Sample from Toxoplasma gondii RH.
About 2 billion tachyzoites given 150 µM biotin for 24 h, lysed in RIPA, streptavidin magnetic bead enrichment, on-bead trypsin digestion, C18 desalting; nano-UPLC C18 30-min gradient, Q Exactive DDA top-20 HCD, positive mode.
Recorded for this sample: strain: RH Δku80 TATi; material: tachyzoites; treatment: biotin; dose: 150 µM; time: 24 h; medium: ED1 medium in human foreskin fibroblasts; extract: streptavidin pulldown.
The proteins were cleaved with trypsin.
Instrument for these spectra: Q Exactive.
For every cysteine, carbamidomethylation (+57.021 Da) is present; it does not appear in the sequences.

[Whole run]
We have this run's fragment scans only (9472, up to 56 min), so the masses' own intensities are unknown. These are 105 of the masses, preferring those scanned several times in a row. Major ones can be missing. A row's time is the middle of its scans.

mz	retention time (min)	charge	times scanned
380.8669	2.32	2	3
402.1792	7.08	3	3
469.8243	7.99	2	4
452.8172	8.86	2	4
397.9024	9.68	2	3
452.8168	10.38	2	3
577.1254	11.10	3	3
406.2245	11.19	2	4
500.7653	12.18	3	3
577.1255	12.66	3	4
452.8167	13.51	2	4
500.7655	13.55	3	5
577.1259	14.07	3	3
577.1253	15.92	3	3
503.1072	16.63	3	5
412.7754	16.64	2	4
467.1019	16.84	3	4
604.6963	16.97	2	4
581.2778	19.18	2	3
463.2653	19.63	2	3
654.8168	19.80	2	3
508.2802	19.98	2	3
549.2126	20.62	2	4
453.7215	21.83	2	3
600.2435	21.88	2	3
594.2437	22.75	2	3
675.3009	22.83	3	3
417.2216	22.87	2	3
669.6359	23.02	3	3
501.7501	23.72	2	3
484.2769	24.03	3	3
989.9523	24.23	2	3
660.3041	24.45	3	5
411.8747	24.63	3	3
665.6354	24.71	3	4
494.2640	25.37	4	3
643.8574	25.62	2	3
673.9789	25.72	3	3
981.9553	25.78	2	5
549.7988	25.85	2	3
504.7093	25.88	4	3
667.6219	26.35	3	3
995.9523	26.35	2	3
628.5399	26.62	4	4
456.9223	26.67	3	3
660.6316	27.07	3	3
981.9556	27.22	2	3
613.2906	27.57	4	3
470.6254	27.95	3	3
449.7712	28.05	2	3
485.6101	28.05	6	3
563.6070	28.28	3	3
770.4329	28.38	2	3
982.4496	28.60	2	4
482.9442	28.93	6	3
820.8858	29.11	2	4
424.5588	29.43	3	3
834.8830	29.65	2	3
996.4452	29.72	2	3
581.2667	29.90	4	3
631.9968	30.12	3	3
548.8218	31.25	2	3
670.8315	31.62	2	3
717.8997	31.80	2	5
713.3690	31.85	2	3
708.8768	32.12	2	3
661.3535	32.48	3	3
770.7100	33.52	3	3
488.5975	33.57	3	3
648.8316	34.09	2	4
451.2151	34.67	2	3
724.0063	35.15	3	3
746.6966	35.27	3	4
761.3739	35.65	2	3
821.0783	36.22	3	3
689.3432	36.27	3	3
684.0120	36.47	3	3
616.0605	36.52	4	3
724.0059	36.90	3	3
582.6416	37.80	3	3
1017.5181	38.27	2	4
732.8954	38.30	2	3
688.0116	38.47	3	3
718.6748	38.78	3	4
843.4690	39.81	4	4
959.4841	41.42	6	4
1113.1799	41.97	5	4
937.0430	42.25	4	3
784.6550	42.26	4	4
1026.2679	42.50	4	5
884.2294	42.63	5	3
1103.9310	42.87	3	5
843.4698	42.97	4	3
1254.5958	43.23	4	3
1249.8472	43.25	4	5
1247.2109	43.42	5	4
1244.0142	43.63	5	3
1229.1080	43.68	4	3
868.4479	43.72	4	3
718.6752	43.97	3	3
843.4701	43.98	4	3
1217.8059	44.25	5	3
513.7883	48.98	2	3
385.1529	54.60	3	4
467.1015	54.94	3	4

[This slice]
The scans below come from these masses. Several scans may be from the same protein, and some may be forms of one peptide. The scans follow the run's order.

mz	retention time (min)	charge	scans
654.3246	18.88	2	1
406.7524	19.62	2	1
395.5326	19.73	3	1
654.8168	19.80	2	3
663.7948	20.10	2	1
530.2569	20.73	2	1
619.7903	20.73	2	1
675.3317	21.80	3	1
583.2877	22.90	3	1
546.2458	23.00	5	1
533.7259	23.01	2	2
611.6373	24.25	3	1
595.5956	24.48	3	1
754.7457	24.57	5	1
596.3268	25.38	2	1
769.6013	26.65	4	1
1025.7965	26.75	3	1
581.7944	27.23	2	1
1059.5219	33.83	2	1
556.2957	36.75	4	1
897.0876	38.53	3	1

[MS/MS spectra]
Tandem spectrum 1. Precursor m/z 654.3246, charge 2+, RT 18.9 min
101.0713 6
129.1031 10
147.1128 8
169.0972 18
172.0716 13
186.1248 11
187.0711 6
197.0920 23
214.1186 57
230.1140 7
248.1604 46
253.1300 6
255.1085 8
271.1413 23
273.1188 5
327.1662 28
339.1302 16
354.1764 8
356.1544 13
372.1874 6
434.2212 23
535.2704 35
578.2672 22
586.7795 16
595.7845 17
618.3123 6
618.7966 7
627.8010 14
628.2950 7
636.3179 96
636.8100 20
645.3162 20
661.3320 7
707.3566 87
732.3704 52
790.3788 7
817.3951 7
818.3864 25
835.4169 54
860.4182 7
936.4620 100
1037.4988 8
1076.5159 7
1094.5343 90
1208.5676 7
Matched peaks: {"101.0713": "Q immonium", "129.1031": "y1-H2O", "147.1128": "y1", "172.0716": "int. NG", "186.1248": "a2", "187.0711": "int. GE", "197.0920": "b2-NH3", "214.1186": "b2", "230.1140": "int. TQ", "248.1604": "y2", "253.1300": "b3-H2O", "255.1085": "int. NGT-H2O", "271.1413": "b3", "273.1188": "int. NGT", "354.1764": "y7++", "372.1874": "b4", "434.2212": "y4", "535.2704": "y5", "595.7845": "y12-H2O++", "618.3123": "y6-H2O", "636.3179": "y6", "645.3162": "precursor-H2O++", "707.3566": "y7", "817.3951": "y8-H2O", "818.3864": "y8-NH3", "835.4169": "y8", "936.4620": "y9", "1037.4988": "y10", "1076.5159": "y11-H2O", "1094.5343": "y11", "1208.5676": "y12"}
Ranking:
1. VNGTTQATTGETK, probability 99%
Protein: Uncharacterized protein (BN1205_020040, B9PIE6)

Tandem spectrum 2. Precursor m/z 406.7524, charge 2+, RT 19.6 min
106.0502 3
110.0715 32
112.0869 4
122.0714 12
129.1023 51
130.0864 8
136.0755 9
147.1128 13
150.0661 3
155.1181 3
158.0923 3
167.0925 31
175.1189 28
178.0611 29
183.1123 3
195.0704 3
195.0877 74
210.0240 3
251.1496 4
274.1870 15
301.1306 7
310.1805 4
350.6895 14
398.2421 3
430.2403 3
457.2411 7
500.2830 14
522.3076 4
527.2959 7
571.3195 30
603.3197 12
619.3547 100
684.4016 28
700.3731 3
Matched peaks: {"112.0869": "R-NH3 immonium", "158.0923": "y1-NH3", "175.1189": "y1", "274.1870": "y2", "398.2421": "precursor-NH3++", "500.2830": "y4", "571.3195": "y5", "684.4016": "y6"}
Ranking:
1. KLAPEVR, probability 99%
Protein: U4/U6 small nuclear ribonucleoprotein, putative (BN1205_070080, A0A0F7V9Y0)

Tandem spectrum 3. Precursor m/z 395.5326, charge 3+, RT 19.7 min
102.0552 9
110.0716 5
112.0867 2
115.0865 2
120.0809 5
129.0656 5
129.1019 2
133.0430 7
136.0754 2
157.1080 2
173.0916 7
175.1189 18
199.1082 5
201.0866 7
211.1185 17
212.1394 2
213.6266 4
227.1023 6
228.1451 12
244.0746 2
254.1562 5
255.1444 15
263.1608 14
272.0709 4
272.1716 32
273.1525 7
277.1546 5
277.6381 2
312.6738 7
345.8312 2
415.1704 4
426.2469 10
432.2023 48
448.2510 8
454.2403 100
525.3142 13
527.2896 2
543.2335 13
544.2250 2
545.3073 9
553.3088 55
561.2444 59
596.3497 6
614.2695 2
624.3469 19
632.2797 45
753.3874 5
Matched peaks: {"102.0552": "E immonium", "112.0867": "R-NH3 immonium", "133.0430": "C(cam) immonium", "157.1080": "y1-H2O", "173.0916": "int. AE-CO", "175.1189": "y1", "199.1082": "int. PE-CO", "201.0866": "int. AE", "211.1185": "b2-NH3", "227.1023": "int. PE", "228.1451": "b2", "255.1444": "y2-NH3", "272.1716": "y2", "277.1546": "b5++", "312.6738": "b6++", "426.2469": "a4", "432.2023": "y3", "454.2403": "b4", "525.3142": "a5", "543.2335": "y4-H2O", "553.3088": "b5", "561.2444": "y4", "596.3497": "a6", "614.2695": "y5-H2O", "624.3469": "b6", "632.2797": "y5", "753.3874": "b7"}
Ranking:
1. ARPEVAECPR, probability 99%
Protein: ribose-phosphate diphosphokinase (BN1205_087410, B9QPX7)

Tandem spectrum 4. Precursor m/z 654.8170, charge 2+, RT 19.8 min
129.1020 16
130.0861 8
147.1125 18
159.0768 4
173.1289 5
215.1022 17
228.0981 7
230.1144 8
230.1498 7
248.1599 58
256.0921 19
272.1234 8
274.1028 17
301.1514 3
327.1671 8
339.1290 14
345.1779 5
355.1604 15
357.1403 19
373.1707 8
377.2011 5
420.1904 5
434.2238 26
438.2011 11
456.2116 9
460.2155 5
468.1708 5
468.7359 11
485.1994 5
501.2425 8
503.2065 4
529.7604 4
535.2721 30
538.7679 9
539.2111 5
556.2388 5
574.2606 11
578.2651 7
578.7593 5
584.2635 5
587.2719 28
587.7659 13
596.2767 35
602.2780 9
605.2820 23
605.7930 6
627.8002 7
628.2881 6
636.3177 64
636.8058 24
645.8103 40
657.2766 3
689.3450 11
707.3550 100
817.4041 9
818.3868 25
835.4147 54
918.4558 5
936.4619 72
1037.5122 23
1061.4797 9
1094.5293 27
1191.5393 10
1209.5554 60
Against scan 1, this peptide measures about 0.98 Da heavier. The peaks in common include scan 1's y4, y5, y6, y7, y8, y9, y10 and y11. Moved by the same mass: scan 1's b2 to 215.1022, b3 to 272.1234, b4 to 373.1707, y12 to 1209.5554.
Matched peaks: {"129.1020": "y1-H2O", "130.0861": "y1-NH3", "147.1125": "y1", "159.0768": "int. GT", "215.1022": "b2", "230.1144": "int. TQ", "230.1498": "y2-H2O", "248.1599": "y2", "256.0921": "int. N[Deamidated]GT-H2O", "272.1234": "b3", "274.1028": "int. N[Deamidated]GT", "301.1514": "int. TQA", "345.1779": "y7-H2O++", "355.1604": "b4-H2O", "373.1707": "b4", "377.2011": "y3", "434.2238": "y4", "456.2116": "b5-H2O", "468.7359": "y9++", "535.2721": "y5", "538.7679": "y11-H2O++", "584.2635": "b6-H2O", "596.2767": "y12-H2O++", "602.2780": "b6", "605.2820": "y12++", "636.3177": "y6", "645.8103": "precursor-H2O++", "689.3450": "y7-H2O", "707.3550": "y7", "817.4041": "y8-H2O", "818.3868": "y8-NH3", "835.4147": "y8", "918.4558": "y9-H2O", "936.4619": "y9", "1037.5122": "y10", "1061.4797": "b11", "1094.5293": "y11", "1191.5393": "y12-H2O", "1209.5554": "y12"}
Ranking:
1. VN[Deamidated]GTTQATTGETK, probability 99%
Protein: Uncharacterized protein (BN1205_020040, B9PIE6)

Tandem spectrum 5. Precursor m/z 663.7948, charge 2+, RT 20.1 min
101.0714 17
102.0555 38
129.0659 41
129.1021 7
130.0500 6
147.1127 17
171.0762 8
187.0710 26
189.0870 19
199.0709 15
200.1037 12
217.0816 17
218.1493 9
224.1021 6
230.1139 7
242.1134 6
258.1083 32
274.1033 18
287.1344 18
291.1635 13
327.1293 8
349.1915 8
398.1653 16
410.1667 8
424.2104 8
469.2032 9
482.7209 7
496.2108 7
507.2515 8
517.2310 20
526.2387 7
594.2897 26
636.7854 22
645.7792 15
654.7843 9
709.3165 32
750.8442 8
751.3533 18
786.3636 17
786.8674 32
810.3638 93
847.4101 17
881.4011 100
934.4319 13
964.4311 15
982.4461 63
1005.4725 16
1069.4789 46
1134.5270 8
Matched peaks: {"101.0714": "a2", "102.0555": "E immonium", "129.0659": "b2", "129.1021": "y1-H2O", "147.1127": "y1", "171.0762": "int. ST-H2O", "187.0710": "int. GE", "189.0870": "int. ST", "199.0709": "int. ES-H2O", "217.0816": "int. ES", "218.1493": "y2", "230.1139": "a3", "258.1083": "b3", "274.1033": "int. GES", "327.1293": "b4-H2O", "349.1915": "y3", "482.7209": "y10-H2O++", "507.2515": "y5", "517.2310": "b6", "526.2387": "y11-H2O++", "594.2897": "y6", "654.7843": "precursor-H2O++", "709.3165": "y7", "810.3638": "y8", "881.4011": "y9", "964.4311": "y10-H2O", "982.4461": "y10", "1069.4789": "y11"}
Ranking:
1. AGESTATDSGTMAK, probability 99%
Protein: Adenylyl cyclase associated protein (BN1205_094110, B9PJM1)

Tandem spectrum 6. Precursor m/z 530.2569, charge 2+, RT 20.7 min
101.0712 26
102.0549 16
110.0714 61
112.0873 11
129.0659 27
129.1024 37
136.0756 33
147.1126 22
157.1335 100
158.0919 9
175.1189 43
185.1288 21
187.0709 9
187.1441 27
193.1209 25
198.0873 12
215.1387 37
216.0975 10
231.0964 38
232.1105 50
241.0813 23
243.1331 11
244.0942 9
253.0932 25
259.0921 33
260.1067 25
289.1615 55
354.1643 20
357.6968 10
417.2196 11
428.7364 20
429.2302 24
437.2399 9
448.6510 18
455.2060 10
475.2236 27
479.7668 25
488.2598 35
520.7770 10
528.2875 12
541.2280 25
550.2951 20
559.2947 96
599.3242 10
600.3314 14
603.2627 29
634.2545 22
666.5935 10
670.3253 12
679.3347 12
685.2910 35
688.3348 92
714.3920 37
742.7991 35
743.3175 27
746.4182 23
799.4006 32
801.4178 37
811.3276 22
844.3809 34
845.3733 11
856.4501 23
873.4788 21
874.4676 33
Matched peaks: {"101.0712": "Q immonium", "102.0549": "a1", "112.0873": "R-NH3 immonium", "158.0919": "y1-NH3", "175.1189": "y1", "231.0964": "a2", "241.0813": "b2-H2O", "259.0921": "b2", "354.1643": "b3-H2O", "417.2196": "y3", "488.2598": "y4", "559.2947": "y5", "670.3253": "y6-H2O", "688.3348": "y6", "801.4178": "y7"}
Ranking:
1. EEIEAANQR, probability 99%
Protein: glutamate-5-semialdehyde dehydrogenase (BN1205_017830, B9PHW6)

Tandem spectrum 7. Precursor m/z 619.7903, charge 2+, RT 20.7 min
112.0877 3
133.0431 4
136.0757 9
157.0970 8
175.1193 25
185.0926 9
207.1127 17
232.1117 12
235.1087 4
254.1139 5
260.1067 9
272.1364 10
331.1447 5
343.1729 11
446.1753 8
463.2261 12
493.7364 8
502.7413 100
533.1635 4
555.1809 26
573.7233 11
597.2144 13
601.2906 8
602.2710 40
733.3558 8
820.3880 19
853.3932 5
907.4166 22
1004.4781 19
Matched peaks: {"112.0877": "R-NH3 immonium", "136.0757": "Y immonium", "157.0970": "int. PS-CO", "175.1193": "y1", "185.0926": "int. PS", "207.1127": "a2", "235.1087": "b2", "272.1364": "y3-NH3", "463.2261": "y5", "493.7364": "y11-H2O++", "502.7413": "y11++", "733.3558": "y8", "820.3880": "y9", "907.4166": "y10", "1004.4781": "y11"}
Ranking:
1. YAPSSGNVSSGGR, probability 98%
Protein: Amine-terminal region of chorein, A TM vesicle-mediated sorter (BN1205_066730, V4ZJP8)

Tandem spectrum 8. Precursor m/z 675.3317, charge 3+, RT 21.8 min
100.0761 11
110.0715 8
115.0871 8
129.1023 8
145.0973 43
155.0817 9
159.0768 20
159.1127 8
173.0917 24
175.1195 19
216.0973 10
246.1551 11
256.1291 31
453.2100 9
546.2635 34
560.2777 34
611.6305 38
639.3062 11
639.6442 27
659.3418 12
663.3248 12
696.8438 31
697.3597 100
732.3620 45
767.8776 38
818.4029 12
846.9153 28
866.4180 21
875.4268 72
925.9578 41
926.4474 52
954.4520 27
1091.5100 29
Matched peaks: {"110.0715": "H immonium", "145.0973": "a2", "155.0817": "b2-H2O", "159.0768": "int. TG", "173.0917": "b2", "175.1195": "y1", "216.0973": "int. TGG", "246.1551": "y2", "256.1291": "b3-H2O", "546.2635": "y9++", "696.8438": "y12++", "697.3597": "y6", "767.8776": "y14++", "818.4029": "y15++", "846.9153": "y16++", "866.4180": "y17-H2O++", "875.4268": "y17++", "925.9578": "y18++", "954.4520": "y8", "1091.5100": "y9"}
Ranking:
1. ATTGGTAATTVHEQPPQEAR picked at isotope +1, probability 99%
Protein: Amine-terminal region of chorein, A TM vesicle-mediated sorter (BN1205_066730, V4ZJP8)

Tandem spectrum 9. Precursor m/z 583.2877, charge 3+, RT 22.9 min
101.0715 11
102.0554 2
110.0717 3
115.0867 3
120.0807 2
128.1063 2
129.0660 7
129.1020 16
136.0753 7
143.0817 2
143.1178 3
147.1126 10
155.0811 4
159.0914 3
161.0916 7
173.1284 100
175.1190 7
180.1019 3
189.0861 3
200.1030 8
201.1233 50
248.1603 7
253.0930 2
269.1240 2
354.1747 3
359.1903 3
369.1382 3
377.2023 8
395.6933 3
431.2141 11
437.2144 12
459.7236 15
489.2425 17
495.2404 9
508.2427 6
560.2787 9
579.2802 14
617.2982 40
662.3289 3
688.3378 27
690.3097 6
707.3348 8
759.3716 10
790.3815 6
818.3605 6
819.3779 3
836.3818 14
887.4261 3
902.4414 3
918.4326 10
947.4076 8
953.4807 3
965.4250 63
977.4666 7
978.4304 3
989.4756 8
Matched peaks: {"101.0715": "Q immonium", "102.0554": "E immonium", "155.0811": "b2", "175.1190": "y1", "200.1030": "int. AGA", "269.1240": "b4", "354.1747": "int. PGAQ", "437.2144": "b6", "489.2425": "y4", "560.2787": "y5", "579.2802": "y13++", "617.2982": "y6", "662.3289": "b9", "688.3378": "y7", "759.3716": "y8", "790.3815": "b10", "887.4261": "y10", "918.4326": "b12", "989.4756": "b13"}
Ranking:
1. GPGGPAPGAQAGAAAGAGQER, probability 99%
Protein: Nuclear transport factor 2 (Ntf2) domain-containing protein (BN1205_103690, B9PP21)

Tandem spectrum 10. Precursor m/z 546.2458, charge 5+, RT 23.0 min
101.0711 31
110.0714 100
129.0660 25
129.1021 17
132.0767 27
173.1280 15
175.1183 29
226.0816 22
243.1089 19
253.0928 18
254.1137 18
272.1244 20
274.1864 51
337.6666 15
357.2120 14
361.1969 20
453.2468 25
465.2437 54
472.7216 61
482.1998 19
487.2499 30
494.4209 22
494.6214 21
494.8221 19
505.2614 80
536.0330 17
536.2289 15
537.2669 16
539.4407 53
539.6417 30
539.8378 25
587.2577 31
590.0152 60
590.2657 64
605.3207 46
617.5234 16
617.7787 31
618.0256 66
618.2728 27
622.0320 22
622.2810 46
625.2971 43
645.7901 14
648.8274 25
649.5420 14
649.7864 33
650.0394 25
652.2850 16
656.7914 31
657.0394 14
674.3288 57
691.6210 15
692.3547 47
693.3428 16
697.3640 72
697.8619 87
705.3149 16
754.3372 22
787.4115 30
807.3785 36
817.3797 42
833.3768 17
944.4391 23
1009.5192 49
Matched peaks: {"101.0711": "Q immonium", "110.0714": "H immonium", "175.1183": "y1", "226.0816": "b2-NH3", "243.1089": "b2", "361.1969": "y2", "472.7216": "y7++", "482.1998": "b5-NH3", "587.2577": "y14+++", "605.3207": "y4", "625.2971": "y10++", "692.3547": "y5", "754.3372": "y12++", "807.3785": "y6", "944.4391": "y7"}
Ranking:
1. NQQGARPTDDHEEPAHHDSPFWR, probability 99%
Protein: ribose-phosphate diphosphokinase (BN1205_087410, B9QPX7)

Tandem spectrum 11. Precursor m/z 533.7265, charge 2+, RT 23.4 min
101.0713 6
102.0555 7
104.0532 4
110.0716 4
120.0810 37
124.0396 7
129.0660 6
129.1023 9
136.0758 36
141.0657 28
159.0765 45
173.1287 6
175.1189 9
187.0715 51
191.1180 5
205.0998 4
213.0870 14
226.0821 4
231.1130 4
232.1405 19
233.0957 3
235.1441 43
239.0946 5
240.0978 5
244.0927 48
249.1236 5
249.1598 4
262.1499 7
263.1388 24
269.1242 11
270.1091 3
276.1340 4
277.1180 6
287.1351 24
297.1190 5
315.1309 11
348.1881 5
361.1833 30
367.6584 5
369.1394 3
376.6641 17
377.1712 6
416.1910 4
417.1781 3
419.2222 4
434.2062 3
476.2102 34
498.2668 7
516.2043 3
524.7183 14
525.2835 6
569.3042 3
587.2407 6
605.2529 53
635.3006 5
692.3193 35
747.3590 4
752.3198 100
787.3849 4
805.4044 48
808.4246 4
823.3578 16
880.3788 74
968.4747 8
Matched peaks: {"101.0713": "int. GA-CO", "102.0555": "E immonium", "120.0810": "F immonium", "129.0660": "int. GA", "159.0765": "a2", "175.1189": "y1", "187.0715": "b2", "226.0821": "b3-H2O", "232.1405": "y2", "244.0927": "b3", "249.1236": "int. FE-CO", "276.1340": "int. GAF", "277.1180": "int. FE", "287.1351": "a4", "297.1190": "b4-H2O", "315.1309": "b4", "361.1833": "y3", "367.6584": "y6-H2O++", "376.6641": "y6++", "476.2102": "y4", "524.7183": "precursor-H2O++", "587.2407": "y5-H2O", "605.2529": "y5", "752.3198": "y6", "823.3578": "y7", "880.3788": "y8"}
Ranking:
1. GEGAFEDEGR, probability 99%
Protein: Nuclear transport factor 2 (Ntf2) domain-containing protein (BN1205_103690, B9PP21)

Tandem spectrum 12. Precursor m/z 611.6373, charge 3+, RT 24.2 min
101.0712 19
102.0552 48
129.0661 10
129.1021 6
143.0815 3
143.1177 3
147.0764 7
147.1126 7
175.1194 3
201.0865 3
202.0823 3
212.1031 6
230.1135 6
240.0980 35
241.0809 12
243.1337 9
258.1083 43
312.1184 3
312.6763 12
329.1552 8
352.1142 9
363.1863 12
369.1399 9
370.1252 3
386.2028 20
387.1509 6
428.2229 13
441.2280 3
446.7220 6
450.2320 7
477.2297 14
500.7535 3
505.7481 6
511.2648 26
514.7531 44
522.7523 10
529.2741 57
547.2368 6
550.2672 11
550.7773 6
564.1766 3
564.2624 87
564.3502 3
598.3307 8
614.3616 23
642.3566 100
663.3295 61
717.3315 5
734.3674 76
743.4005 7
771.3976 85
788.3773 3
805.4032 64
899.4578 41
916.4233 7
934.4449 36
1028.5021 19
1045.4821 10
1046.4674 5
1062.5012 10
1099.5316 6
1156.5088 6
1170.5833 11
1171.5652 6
Matched peaks: {"101.0712": "Q immonium", "102.0552": "E immonium", "129.1021": "y1-H2O", "143.0815": "int. AA", "147.1126": "y1", "201.0865": "int. EA", "202.0823": "int. SN", "230.1135": "y4-H2O++", "240.0980": "int. EQ-H2O", "243.1337": "int. IE", "258.1083": "int. EQ", "312.6763": "b6-H2O++", "329.1552": "b3", "363.1863": "y3", "369.1399": "int. EQE-H2O", "386.2028": "b7++", "387.1509": "int. EQE", "428.2229": "b4", "441.2280": "b8-H2O++", "450.2320": "b8++", "477.2297": "y4", "505.7481": "b9-H2O++", "511.2648": "b5-H2O", "514.7531": "b9++", "522.7523": "y10-H2O++", "529.2741": "b5", "547.2368": "y5-NH3", "550.2672": "b10++", "564.2624": "y5", "614.3616": "a6", "642.3566": "b6", "663.3295": "y6", "734.3674": "y7", "743.4005": "a7", "771.3976": "b7", "788.3773": "y8-NH3", "805.4032": "y8", "899.4578": "b8", "934.4449": "y9", "1028.5021": "b9", "1045.4821": "y10-NH3", "1062.5012": "y10", "1099.5316": "b10", "1170.5833": "b11"}
Ranking:
1. RGDVTIEQEAAVSNSEK, probability 99%
Protein: Uncharacterized protein (BN1205_020040, B9PIE6)

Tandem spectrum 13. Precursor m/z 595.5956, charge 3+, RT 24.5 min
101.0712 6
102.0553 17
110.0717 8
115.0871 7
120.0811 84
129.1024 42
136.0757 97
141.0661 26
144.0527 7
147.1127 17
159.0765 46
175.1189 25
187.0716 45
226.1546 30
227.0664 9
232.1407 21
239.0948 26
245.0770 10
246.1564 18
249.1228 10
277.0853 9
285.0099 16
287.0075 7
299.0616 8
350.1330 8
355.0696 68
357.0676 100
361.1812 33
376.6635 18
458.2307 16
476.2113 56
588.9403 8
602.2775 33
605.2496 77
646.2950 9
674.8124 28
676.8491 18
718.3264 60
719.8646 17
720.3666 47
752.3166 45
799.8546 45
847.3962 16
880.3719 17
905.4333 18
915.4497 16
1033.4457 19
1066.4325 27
Compared with scan 11, this peptide measures about 718.33 Da heavier. Shared peaks include scan 11's y1, y2, y3, y4, y5, y6, y6++ and y8. Shifted by that mass: that scan's b4 to 1033.4457 (b11 here).
Matched peaks: {"102.0553": "E immonium", "120.0811": "F immonium", "136.0757": "Y immonium", "159.0765": "a2", "175.1189": "y1", "187.0716": "b2", "226.1546": "int. PK", "227.0664": "int. ED-H2O", "232.1407": "y2", "245.0770": "int. ED", "350.1330": "b3", "361.1812": "y3", "376.6635": "y6++", "476.2113": "y4", "605.2496": "y5", "646.2950": "y12++", "674.8124": "y13++", "718.3264": "y14++", "752.3166": "y6", "799.8546": "y15++", "880.3719": "y8", "1033.4457": "b11", "1066.4325": "y10"}
Ranking:
1. GEYSGPKGEGAFEDEGR, probability 99%
Protein: Nuclear transport factor 2 (Ntf2) domain-containing protein (BN1205_103690, B9PP21)

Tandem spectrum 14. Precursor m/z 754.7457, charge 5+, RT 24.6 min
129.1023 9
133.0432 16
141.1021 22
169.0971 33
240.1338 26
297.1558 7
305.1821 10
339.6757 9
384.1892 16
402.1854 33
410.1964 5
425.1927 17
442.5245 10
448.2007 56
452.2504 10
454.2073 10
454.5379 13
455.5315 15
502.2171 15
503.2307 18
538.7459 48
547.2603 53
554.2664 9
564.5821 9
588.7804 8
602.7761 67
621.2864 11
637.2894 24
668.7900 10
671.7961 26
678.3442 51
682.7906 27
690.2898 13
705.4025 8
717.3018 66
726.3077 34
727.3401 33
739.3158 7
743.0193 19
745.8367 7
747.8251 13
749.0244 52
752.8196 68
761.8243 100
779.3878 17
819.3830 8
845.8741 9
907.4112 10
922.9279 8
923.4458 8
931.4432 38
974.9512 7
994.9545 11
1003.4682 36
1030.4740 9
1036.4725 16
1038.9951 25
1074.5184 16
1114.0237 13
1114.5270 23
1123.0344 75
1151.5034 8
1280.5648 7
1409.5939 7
Matched peaks: {"129.1023": "y1-H2O", "133.0432": "C(cam) immonium", "141.1021": "int. PA-CO", "169.0971": "int. PA", "240.1338": "int. APA", "297.1558": "int. PAAG", "305.1821": "y3", "339.6757": "y6++", "384.1892": "int. PAAGS", "402.1854": "b13+++", "410.1964": "b9++", "452.2504": "y4", "455.5315": "b14+++", "502.2171": "int. KEED", "503.2307": "b11++", "538.7459": "b12++", "554.2664": "b6", "602.7761": "b13++", "678.3442": "y6", "682.7906": "b14++", "717.3018": "b15-H2O++", "726.3077": "b15++", "749.0244": "y21+++", "752.8196": "b16-H2O++", "761.8243": "b16++", "779.3878": "y7", "819.3830": "b9", "845.8741": "b18++", "922.9279": "y16-NH3++", "931.4432": "y16++", "974.9512": "y17++", "994.9545": "y18-NH3++", "1003.4682": "y18++", "1038.9951": "y19++", "1074.5184": "y20++", "1114.0237": "y21-H2O++", "1114.5270": "y21-NH3++", "1123.0344": "y21++", "1280.5648": "y11", "1409.5939": "y12"}
Ranking:
1. GRPAGDGAHADAQCSAPAAGSPVQKEEDEQTPEFSAK picked at isotope +3, probability 99%
Protein: U4/U6 small nuclear ribonucleoprotein, putative (BN1205_070080, A0A0F7V9Y0)

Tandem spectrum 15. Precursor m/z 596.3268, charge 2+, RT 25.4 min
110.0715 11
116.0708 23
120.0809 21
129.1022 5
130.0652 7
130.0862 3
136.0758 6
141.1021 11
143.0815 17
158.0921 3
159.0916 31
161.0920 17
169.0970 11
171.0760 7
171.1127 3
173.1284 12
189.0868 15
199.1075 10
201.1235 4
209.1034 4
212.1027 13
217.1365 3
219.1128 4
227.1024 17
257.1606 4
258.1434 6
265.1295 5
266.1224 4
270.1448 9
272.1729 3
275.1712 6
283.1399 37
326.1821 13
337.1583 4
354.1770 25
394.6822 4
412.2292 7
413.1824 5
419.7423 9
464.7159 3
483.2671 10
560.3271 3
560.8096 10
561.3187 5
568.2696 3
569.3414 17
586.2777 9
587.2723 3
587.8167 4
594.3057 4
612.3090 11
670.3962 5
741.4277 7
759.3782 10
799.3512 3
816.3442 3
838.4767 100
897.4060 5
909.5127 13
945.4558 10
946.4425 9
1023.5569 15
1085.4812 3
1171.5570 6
Matched peaks: {"141.1021": "a2", "158.0921": "y1-NH3", "169.0970": "b2", "171.1127": "int. TP-CO", "173.1284": "int. IS-CO", "199.1075": "int. TP", "201.1235": "int. IS", "212.1027": "int. PN", "265.1295": "b3-H2O", "270.1448": "int. PAT", "272.1729": "y2", "283.1399": "b3", "326.1821": "a4", "354.1770": "b4", "419.7423": "y8++", "560.8096": "y11++", "569.3414": "y5", "587.8167": "precursor-NH3++", "741.4277": "y7", "838.4767": "y8", "909.5127": "y9", "1023.5569": "y10"}
Ranking:
1. APNAPATPISPR, probability 99%
Protein: Nuclear transport factor 2 (Ntf2) domain-containing protein (BN1205_103690, B9PP21)

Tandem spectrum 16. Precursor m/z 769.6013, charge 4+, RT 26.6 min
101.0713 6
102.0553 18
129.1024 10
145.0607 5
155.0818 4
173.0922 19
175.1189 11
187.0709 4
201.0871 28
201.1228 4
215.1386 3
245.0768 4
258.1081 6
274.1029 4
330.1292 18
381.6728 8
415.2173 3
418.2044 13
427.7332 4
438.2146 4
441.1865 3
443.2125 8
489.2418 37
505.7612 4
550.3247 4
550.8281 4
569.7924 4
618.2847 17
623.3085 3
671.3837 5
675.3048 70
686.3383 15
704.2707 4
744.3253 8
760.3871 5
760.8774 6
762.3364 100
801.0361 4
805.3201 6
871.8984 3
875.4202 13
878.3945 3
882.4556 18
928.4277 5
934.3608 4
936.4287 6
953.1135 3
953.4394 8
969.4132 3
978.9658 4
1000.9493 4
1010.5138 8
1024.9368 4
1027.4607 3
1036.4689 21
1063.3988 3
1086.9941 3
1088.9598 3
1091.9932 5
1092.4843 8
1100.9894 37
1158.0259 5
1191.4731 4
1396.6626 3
Matched peaks: {"101.0713": "Q immonium", "102.0553": "E immonium", "145.0607": "int. SG", "173.0922": "a2", "175.1189": "y1", "187.0709": "int. GE", "201.0871": "b2", "201.1228": "int. LS", "245.0768": "int. DE", "258.1081": "int. QE", "274.1029": "int. SGE", "330.1292": "b3", "381.6728": "y7++", "415.2173": "a4", "418.2044": "y3", "438.2146": "y8++", "443.2125": "b4", "489.2418": "y4", "505.7612": "b9++", "569.7924": "b10++", "618.2847": "y5", "675.3048": "y6", "686.3383": "b6", "744.3253": "y7-H2O", "762.3364": "y7", "801.0361": "b21+++", "875.4202": "y8", "878.3945": "y23+++", "882.4556": "b8", "928.4277": "b16++", "969.4132": "y17++", "1010.5138": "b9", "1024.9368": "y18-NH3++", "1027.4607": "b18-H2O++", "1036.4689": "b18++", "1088.9598": "y19-NH3++", "1091.9932": "b19-H2O++", "1092.4843": "b19-NH3++", "1100.9894": "b19++", "1396.6626": "b12"}
Ranking:
1. AEEIKDPVQQEETKDDTDELSGEANER, probability 99%
Protein: Uncharacterized protein (BN1205_020040, B9PIE6)

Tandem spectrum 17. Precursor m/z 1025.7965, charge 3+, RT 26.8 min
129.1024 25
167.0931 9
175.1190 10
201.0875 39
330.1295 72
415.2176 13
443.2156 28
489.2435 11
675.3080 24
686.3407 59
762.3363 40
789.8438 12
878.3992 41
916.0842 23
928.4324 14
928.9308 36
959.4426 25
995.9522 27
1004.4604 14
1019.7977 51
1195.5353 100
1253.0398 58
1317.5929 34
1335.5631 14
Same neutral mass as scan 16, at another charge and at about the same time. The peaks in common include that scan's b3, b4, b6, b16++, y1, y4, y6 and y7.
Matched peaks: {"175.1190": "y1", "201.0875": "b2", "330.1295": "b3", "415.2176": "a4", "443.2156": "b4", "489.2435": "y4", "675.3080": "y6", "686.3407": "b6", "762.3363": "y7", "789.8438": "y14++", "928.4324": "b16++", "1004.4604": "y9", "1019.7977": "precursor-H2O+++", "1195.5353": "y21++", "1253.0398": "y22++", "1335.5631": "y12"}
Ranking:
1. AEEIKDPVQQEETKDDTDELSGEANER, probability 99%
Protein: Uncharacterized protein (BN1205_020040, B9PIE6)

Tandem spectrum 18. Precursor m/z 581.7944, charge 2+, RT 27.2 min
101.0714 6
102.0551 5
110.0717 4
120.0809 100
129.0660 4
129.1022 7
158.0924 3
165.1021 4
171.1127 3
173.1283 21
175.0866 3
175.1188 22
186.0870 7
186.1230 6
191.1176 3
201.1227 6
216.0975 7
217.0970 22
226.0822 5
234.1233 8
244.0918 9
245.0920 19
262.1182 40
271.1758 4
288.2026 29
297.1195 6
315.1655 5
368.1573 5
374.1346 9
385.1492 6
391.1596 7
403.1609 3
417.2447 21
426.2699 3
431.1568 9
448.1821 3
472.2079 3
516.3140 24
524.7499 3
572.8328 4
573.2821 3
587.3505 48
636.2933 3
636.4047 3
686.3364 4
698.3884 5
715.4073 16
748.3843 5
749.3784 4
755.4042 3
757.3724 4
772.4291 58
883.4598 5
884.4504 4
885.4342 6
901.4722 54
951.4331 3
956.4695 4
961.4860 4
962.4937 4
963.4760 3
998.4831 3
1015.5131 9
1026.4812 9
Matched peaks: {"101.0714": "Q immonium", "102.0551": "E immonium", "120.0809": "F immonium", "158.0924": "y1-NH3", "171.1127": "int. AV", "175.1188": "y1", "186.0870": "int. GQ", "216.0975": "int. NE-CO", "226.0822": "int. NE-H2O", "234.1233": "a2", "244.0918": "int. NE", "245.0920": "b2-NH3", "262.1182": "b2", "271.1758": "y2-NH3", "288.2026": "y2", "374.1346": "b3-NH3", "391.1596": "b3", "417.2447": "y3", "431.1568": "b4-NH3", "448.1821": "b4", "516.3140": "y4", "573.2821": "precursor-NH3++", "587.3505": "y5", "698.3884": "y6-NH3", "715.4073": "y6", "755.4042": "y7-NH3", "772.4291": "y7", "883.4598": "y8-H2O", "884.4504": "y8-NH3", "901.4722": "y8", "998.4831": "y9-NH3", "1015.5131": "y9"}
Ranking:
1. FNEGQAVEIR, probability 99%
Protein: Nuclear transport factor 2 (Ntf2) domain-containing protein (BN1205_103690, B9PP21)

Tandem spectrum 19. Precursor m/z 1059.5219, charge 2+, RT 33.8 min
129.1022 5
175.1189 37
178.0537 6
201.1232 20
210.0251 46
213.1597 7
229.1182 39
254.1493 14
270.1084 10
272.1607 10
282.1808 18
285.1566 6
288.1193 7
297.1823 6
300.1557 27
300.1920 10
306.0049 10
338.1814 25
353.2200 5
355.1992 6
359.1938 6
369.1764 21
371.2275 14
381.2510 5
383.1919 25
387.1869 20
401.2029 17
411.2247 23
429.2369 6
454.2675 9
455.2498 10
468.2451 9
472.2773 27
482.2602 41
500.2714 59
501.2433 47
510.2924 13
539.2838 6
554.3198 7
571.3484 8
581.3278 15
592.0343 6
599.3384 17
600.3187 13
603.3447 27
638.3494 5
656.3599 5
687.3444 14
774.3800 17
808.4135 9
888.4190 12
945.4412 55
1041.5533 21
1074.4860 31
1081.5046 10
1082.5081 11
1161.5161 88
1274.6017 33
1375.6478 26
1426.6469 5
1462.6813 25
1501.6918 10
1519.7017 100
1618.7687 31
Matched peaks: {"175.1189": "y1", "201.1232": "a2", "213.1597": "int. LV", "229.1182": "b2", "270.1084": "int. EAS-H2O", "272.1607": "a3", "282.1808": "int. SLV-H2O", "288.1193": "int. EAS", "300.1557": "b3", "300.1920": "int. SLV", "338.1814": "y2", "359.1938": "a4", "369.1764": "b4-H2O", "371.2275": "int. ASLV", "387.1869": "b4", "401.2029": "int. EASL", "472.2773": "a5", "482.2602": "b5-H2O", "500.2714": "b5", "501.2433": "y3", "571.3484": "a6", "581.3278": "b6-H2O", "599.3384": "b6", "600.3187": "y4", "638.3494": "b7-H2O", "656.3599": "b7", "687.3444": "y5", "774.3800": "y6", "888.4190": "y7", "945.4412": "y8", "1074.4860": "y9", "1161.5161": "y10", "1274.6017": "y11", "1375.6478": "y12", "1462.6813": "y13", "1501.6918": "b16-NH3", "1519.7017": "y14", "1618.7687": "y15"}
Ranking:
1. VEASLVGSTLSEGNSSVYYR, probability 99%
Protein: Uncharacterized protein (BN1205_020040, B9PIE6)

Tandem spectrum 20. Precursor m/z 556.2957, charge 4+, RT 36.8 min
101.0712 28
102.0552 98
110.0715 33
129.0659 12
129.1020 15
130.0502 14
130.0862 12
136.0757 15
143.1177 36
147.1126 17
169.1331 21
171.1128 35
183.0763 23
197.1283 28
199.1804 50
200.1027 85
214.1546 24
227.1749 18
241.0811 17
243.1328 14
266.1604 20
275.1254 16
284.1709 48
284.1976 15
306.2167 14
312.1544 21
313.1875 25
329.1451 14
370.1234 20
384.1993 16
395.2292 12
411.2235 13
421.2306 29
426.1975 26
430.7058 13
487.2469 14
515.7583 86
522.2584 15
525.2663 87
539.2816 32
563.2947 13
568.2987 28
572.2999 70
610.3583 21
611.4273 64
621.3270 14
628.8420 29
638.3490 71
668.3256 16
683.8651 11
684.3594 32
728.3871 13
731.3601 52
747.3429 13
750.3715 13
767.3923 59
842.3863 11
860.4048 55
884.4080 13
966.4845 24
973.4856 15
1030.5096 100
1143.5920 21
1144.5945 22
Matched peaks: {"101.0712": "Q immonium", "102.0552": "E immonium", "110.0715": "H immonium", "129.1020": "y1-H2O", "130.0862": "y1-NH3", "136.0757": "Y immonium", "143.1177": "int. IG-CO", "147.1126": "y1", "169.1331": "a2", "171.1128": "int. IG", "197.1283": "b2", "199.1804": "int. II-CO", "200.1027": "int. AQ", "227.1749": "int. II", "243.1328": "int. LE", "266.1604": "y2-H2O", "275.1254": "int. HH", "284.1709": "y2", "284.1976": "int. IIG", "312.1544": "int. PVD", "313.1875": "int. AQI", "329.1451": "int. VDN", "411.2235": "b4", "421.2306": "y3", "426.1975": "int. PVDN", "430.7058": "y6++", "487.2469": "y7++", "515.7583": "y8++", "525.2663": "b5", "539.2816": "int. PVDNL", "563.2947": "y9-H2O++", "568.2987": "y4", "572.2999": "y9++", "610.3583": "a6", "621.3270": "b6-NH3", "628.8420": "y10++", "638.3490": "b6", "668.3256": "int. PVDNLE", "683.8651": "y11-H2O++", "684.3594": "y11-NH3++", "728.3871": "y12++", "731.3601": "y5", "750.3715": "b7-NH3", "767.3923": "b7", "842.3863": "y6-H2O", "860.4048": "y6", "966.4845": "b9", "973.4856": "y7", "1030.5096": "y8", "1143.5920": "y9", "1144.5945": "y9 13C"}
Ranking:
1. VPVDNLEAQIIGLEYFHHK, probability 95%
Protein: ribose-phosphate diphosphokinase (BN1205_087410, B9QPX7)

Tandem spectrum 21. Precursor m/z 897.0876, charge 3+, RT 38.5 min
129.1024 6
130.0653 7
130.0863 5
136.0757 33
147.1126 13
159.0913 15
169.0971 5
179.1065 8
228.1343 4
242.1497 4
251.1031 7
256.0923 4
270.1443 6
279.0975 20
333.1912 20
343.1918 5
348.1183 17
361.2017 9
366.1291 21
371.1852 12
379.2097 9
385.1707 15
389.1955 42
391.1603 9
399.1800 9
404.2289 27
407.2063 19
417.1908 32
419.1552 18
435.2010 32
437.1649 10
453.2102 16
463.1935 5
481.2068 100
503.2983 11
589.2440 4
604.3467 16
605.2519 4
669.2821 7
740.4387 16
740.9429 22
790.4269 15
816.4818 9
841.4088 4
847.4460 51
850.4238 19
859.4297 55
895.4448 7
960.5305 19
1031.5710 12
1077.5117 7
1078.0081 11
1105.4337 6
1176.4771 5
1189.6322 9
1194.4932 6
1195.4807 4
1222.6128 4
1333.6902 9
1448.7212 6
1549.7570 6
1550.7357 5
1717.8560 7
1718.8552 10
Matched peaks: nothing assigned
Ranking: no peptide assigned

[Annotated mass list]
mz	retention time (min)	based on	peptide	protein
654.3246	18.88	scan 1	VNGTTQATTGETK	Uncharacterized protein (B9PIE6)
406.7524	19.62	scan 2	KLAPEVR	U4/U6 small nuclear ribonucleoprotein, putative (A0A0F7V9Y0)
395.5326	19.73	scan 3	ARPEVAECPR	ribose-phosphate diphosphokinase (B9QPX7)
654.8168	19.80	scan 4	VN[Deamidated]GTTQATTGETK	Uncharacterized protein (B9PIE6)
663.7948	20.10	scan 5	AGESTATDSGTMAK	Adenylyl cyclase associated protein (B9PJM1)
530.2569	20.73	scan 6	EEIEAANQR	glutamate-5-semialdehyde dehydrogenase (B9PHW6)
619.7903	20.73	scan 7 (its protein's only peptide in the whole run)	YAPSSGNVSSGGR	Amine-terminal region of chorein, A TM vesicle-mediated sorter (V4ZJP8) (rests on one peptide)
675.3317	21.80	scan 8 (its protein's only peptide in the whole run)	ATTGGTAATTVHEQPPQEAR picked at isotope +1	Amine-terminal region of chorein, A TM vesicle-mediated sorter (V4ZJP8) (rests on one peptide)
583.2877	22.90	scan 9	GPGGPAPGAQAGAAAGAGQER	Nuclear transport factor 2 (Ntf2) domain-containing protein (B9PP21)
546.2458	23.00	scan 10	NQQGARPTDDHEEPAHHDSPFWR	ribose-phosphate diphosphokinase (B9QPX7)
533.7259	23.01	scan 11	GEGAFEDEGR	Nuclear transport factor 2 (Ntf2) domain-containing protein (B9PP21)
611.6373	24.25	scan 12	RGDVTIEQEAAVSNSEK	Uncharacterized protein (B9PIE6)
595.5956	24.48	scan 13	GEYSGPKGEGAFEDEGR	Nuclear transport factor 2 (Ntf2) domain-containing protein (B9PP21)
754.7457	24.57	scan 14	GRPAGDGAHADAQCSAPAAGSPVQKEEDEQTPEFSAK picked at isotope +3	U4/U6 small nuclear ribonucleoprotein, putative (A0A0F7V9Y0)
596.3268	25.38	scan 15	APNAPATPISPR	Nuclear transport factor 2 (Ntf2) domain-containing protein (B9PP21)
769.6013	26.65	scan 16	AEEIKDPVQQEETKDDTDELSGEANER	Uncharacterized protein (B9PIE6)
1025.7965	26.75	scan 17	AEEIKDPVQQEETKDDTDELSGEANER	Uncharacterized protein (B9PIE6)
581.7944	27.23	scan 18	FNEGQAVEIR	Nuclear transport factor 2 (Ntf2) domain-containing protein (B9PP21)
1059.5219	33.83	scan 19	VEASLVGSTLSEGNSSVYYR	Uncharacterized protein (B9PIE6)
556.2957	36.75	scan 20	VPVDNLEAQIIGLEYFHHK	ribose-phosphate diphosphokinase (B9QPX7)
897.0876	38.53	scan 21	unknown	-

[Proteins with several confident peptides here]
- Scans 1, 4, 12, 16, 17 and 19: 4 peptides of Uncharacterized protein (BN1205_020040, B9PIE6). These scans cover residues 265-308 and 323-355 of its 401 residues.
- Scans 2 and 14: 2 peptides of U4/U6 small nuclear ribonucleoprotein, putative (BN1205_070080, A0A0F7V9Y0). These scans cover residues 350-386 and 525-531 of its 693 residues.
- Scans 3, 10 and 20: 3 peptides of ribose-phosphate diphosphokinase (BN1205_087410, B9QPX7). These scans cover residues 202-224, 376-394 and 517-526 of its 557 residues.
- Scans 7 and 8: 2 peptides of Amine-terminal region of chorein, A TM vesicle-mediated sorter (BN1205_066730, V4ZJP8). These scans cover residues 3921-3933 and 7818-7837 of its 12207 residues.
- Scans 9, 11, 13, 15 and 18: 5 peptides of Nuclear transport factor 2 (Ntf2) domain-containing protein (BN1205_103690, B9PP21). These scans cover residues 391-402, 611-620, 691-707 and 748-768 of its 797 residues.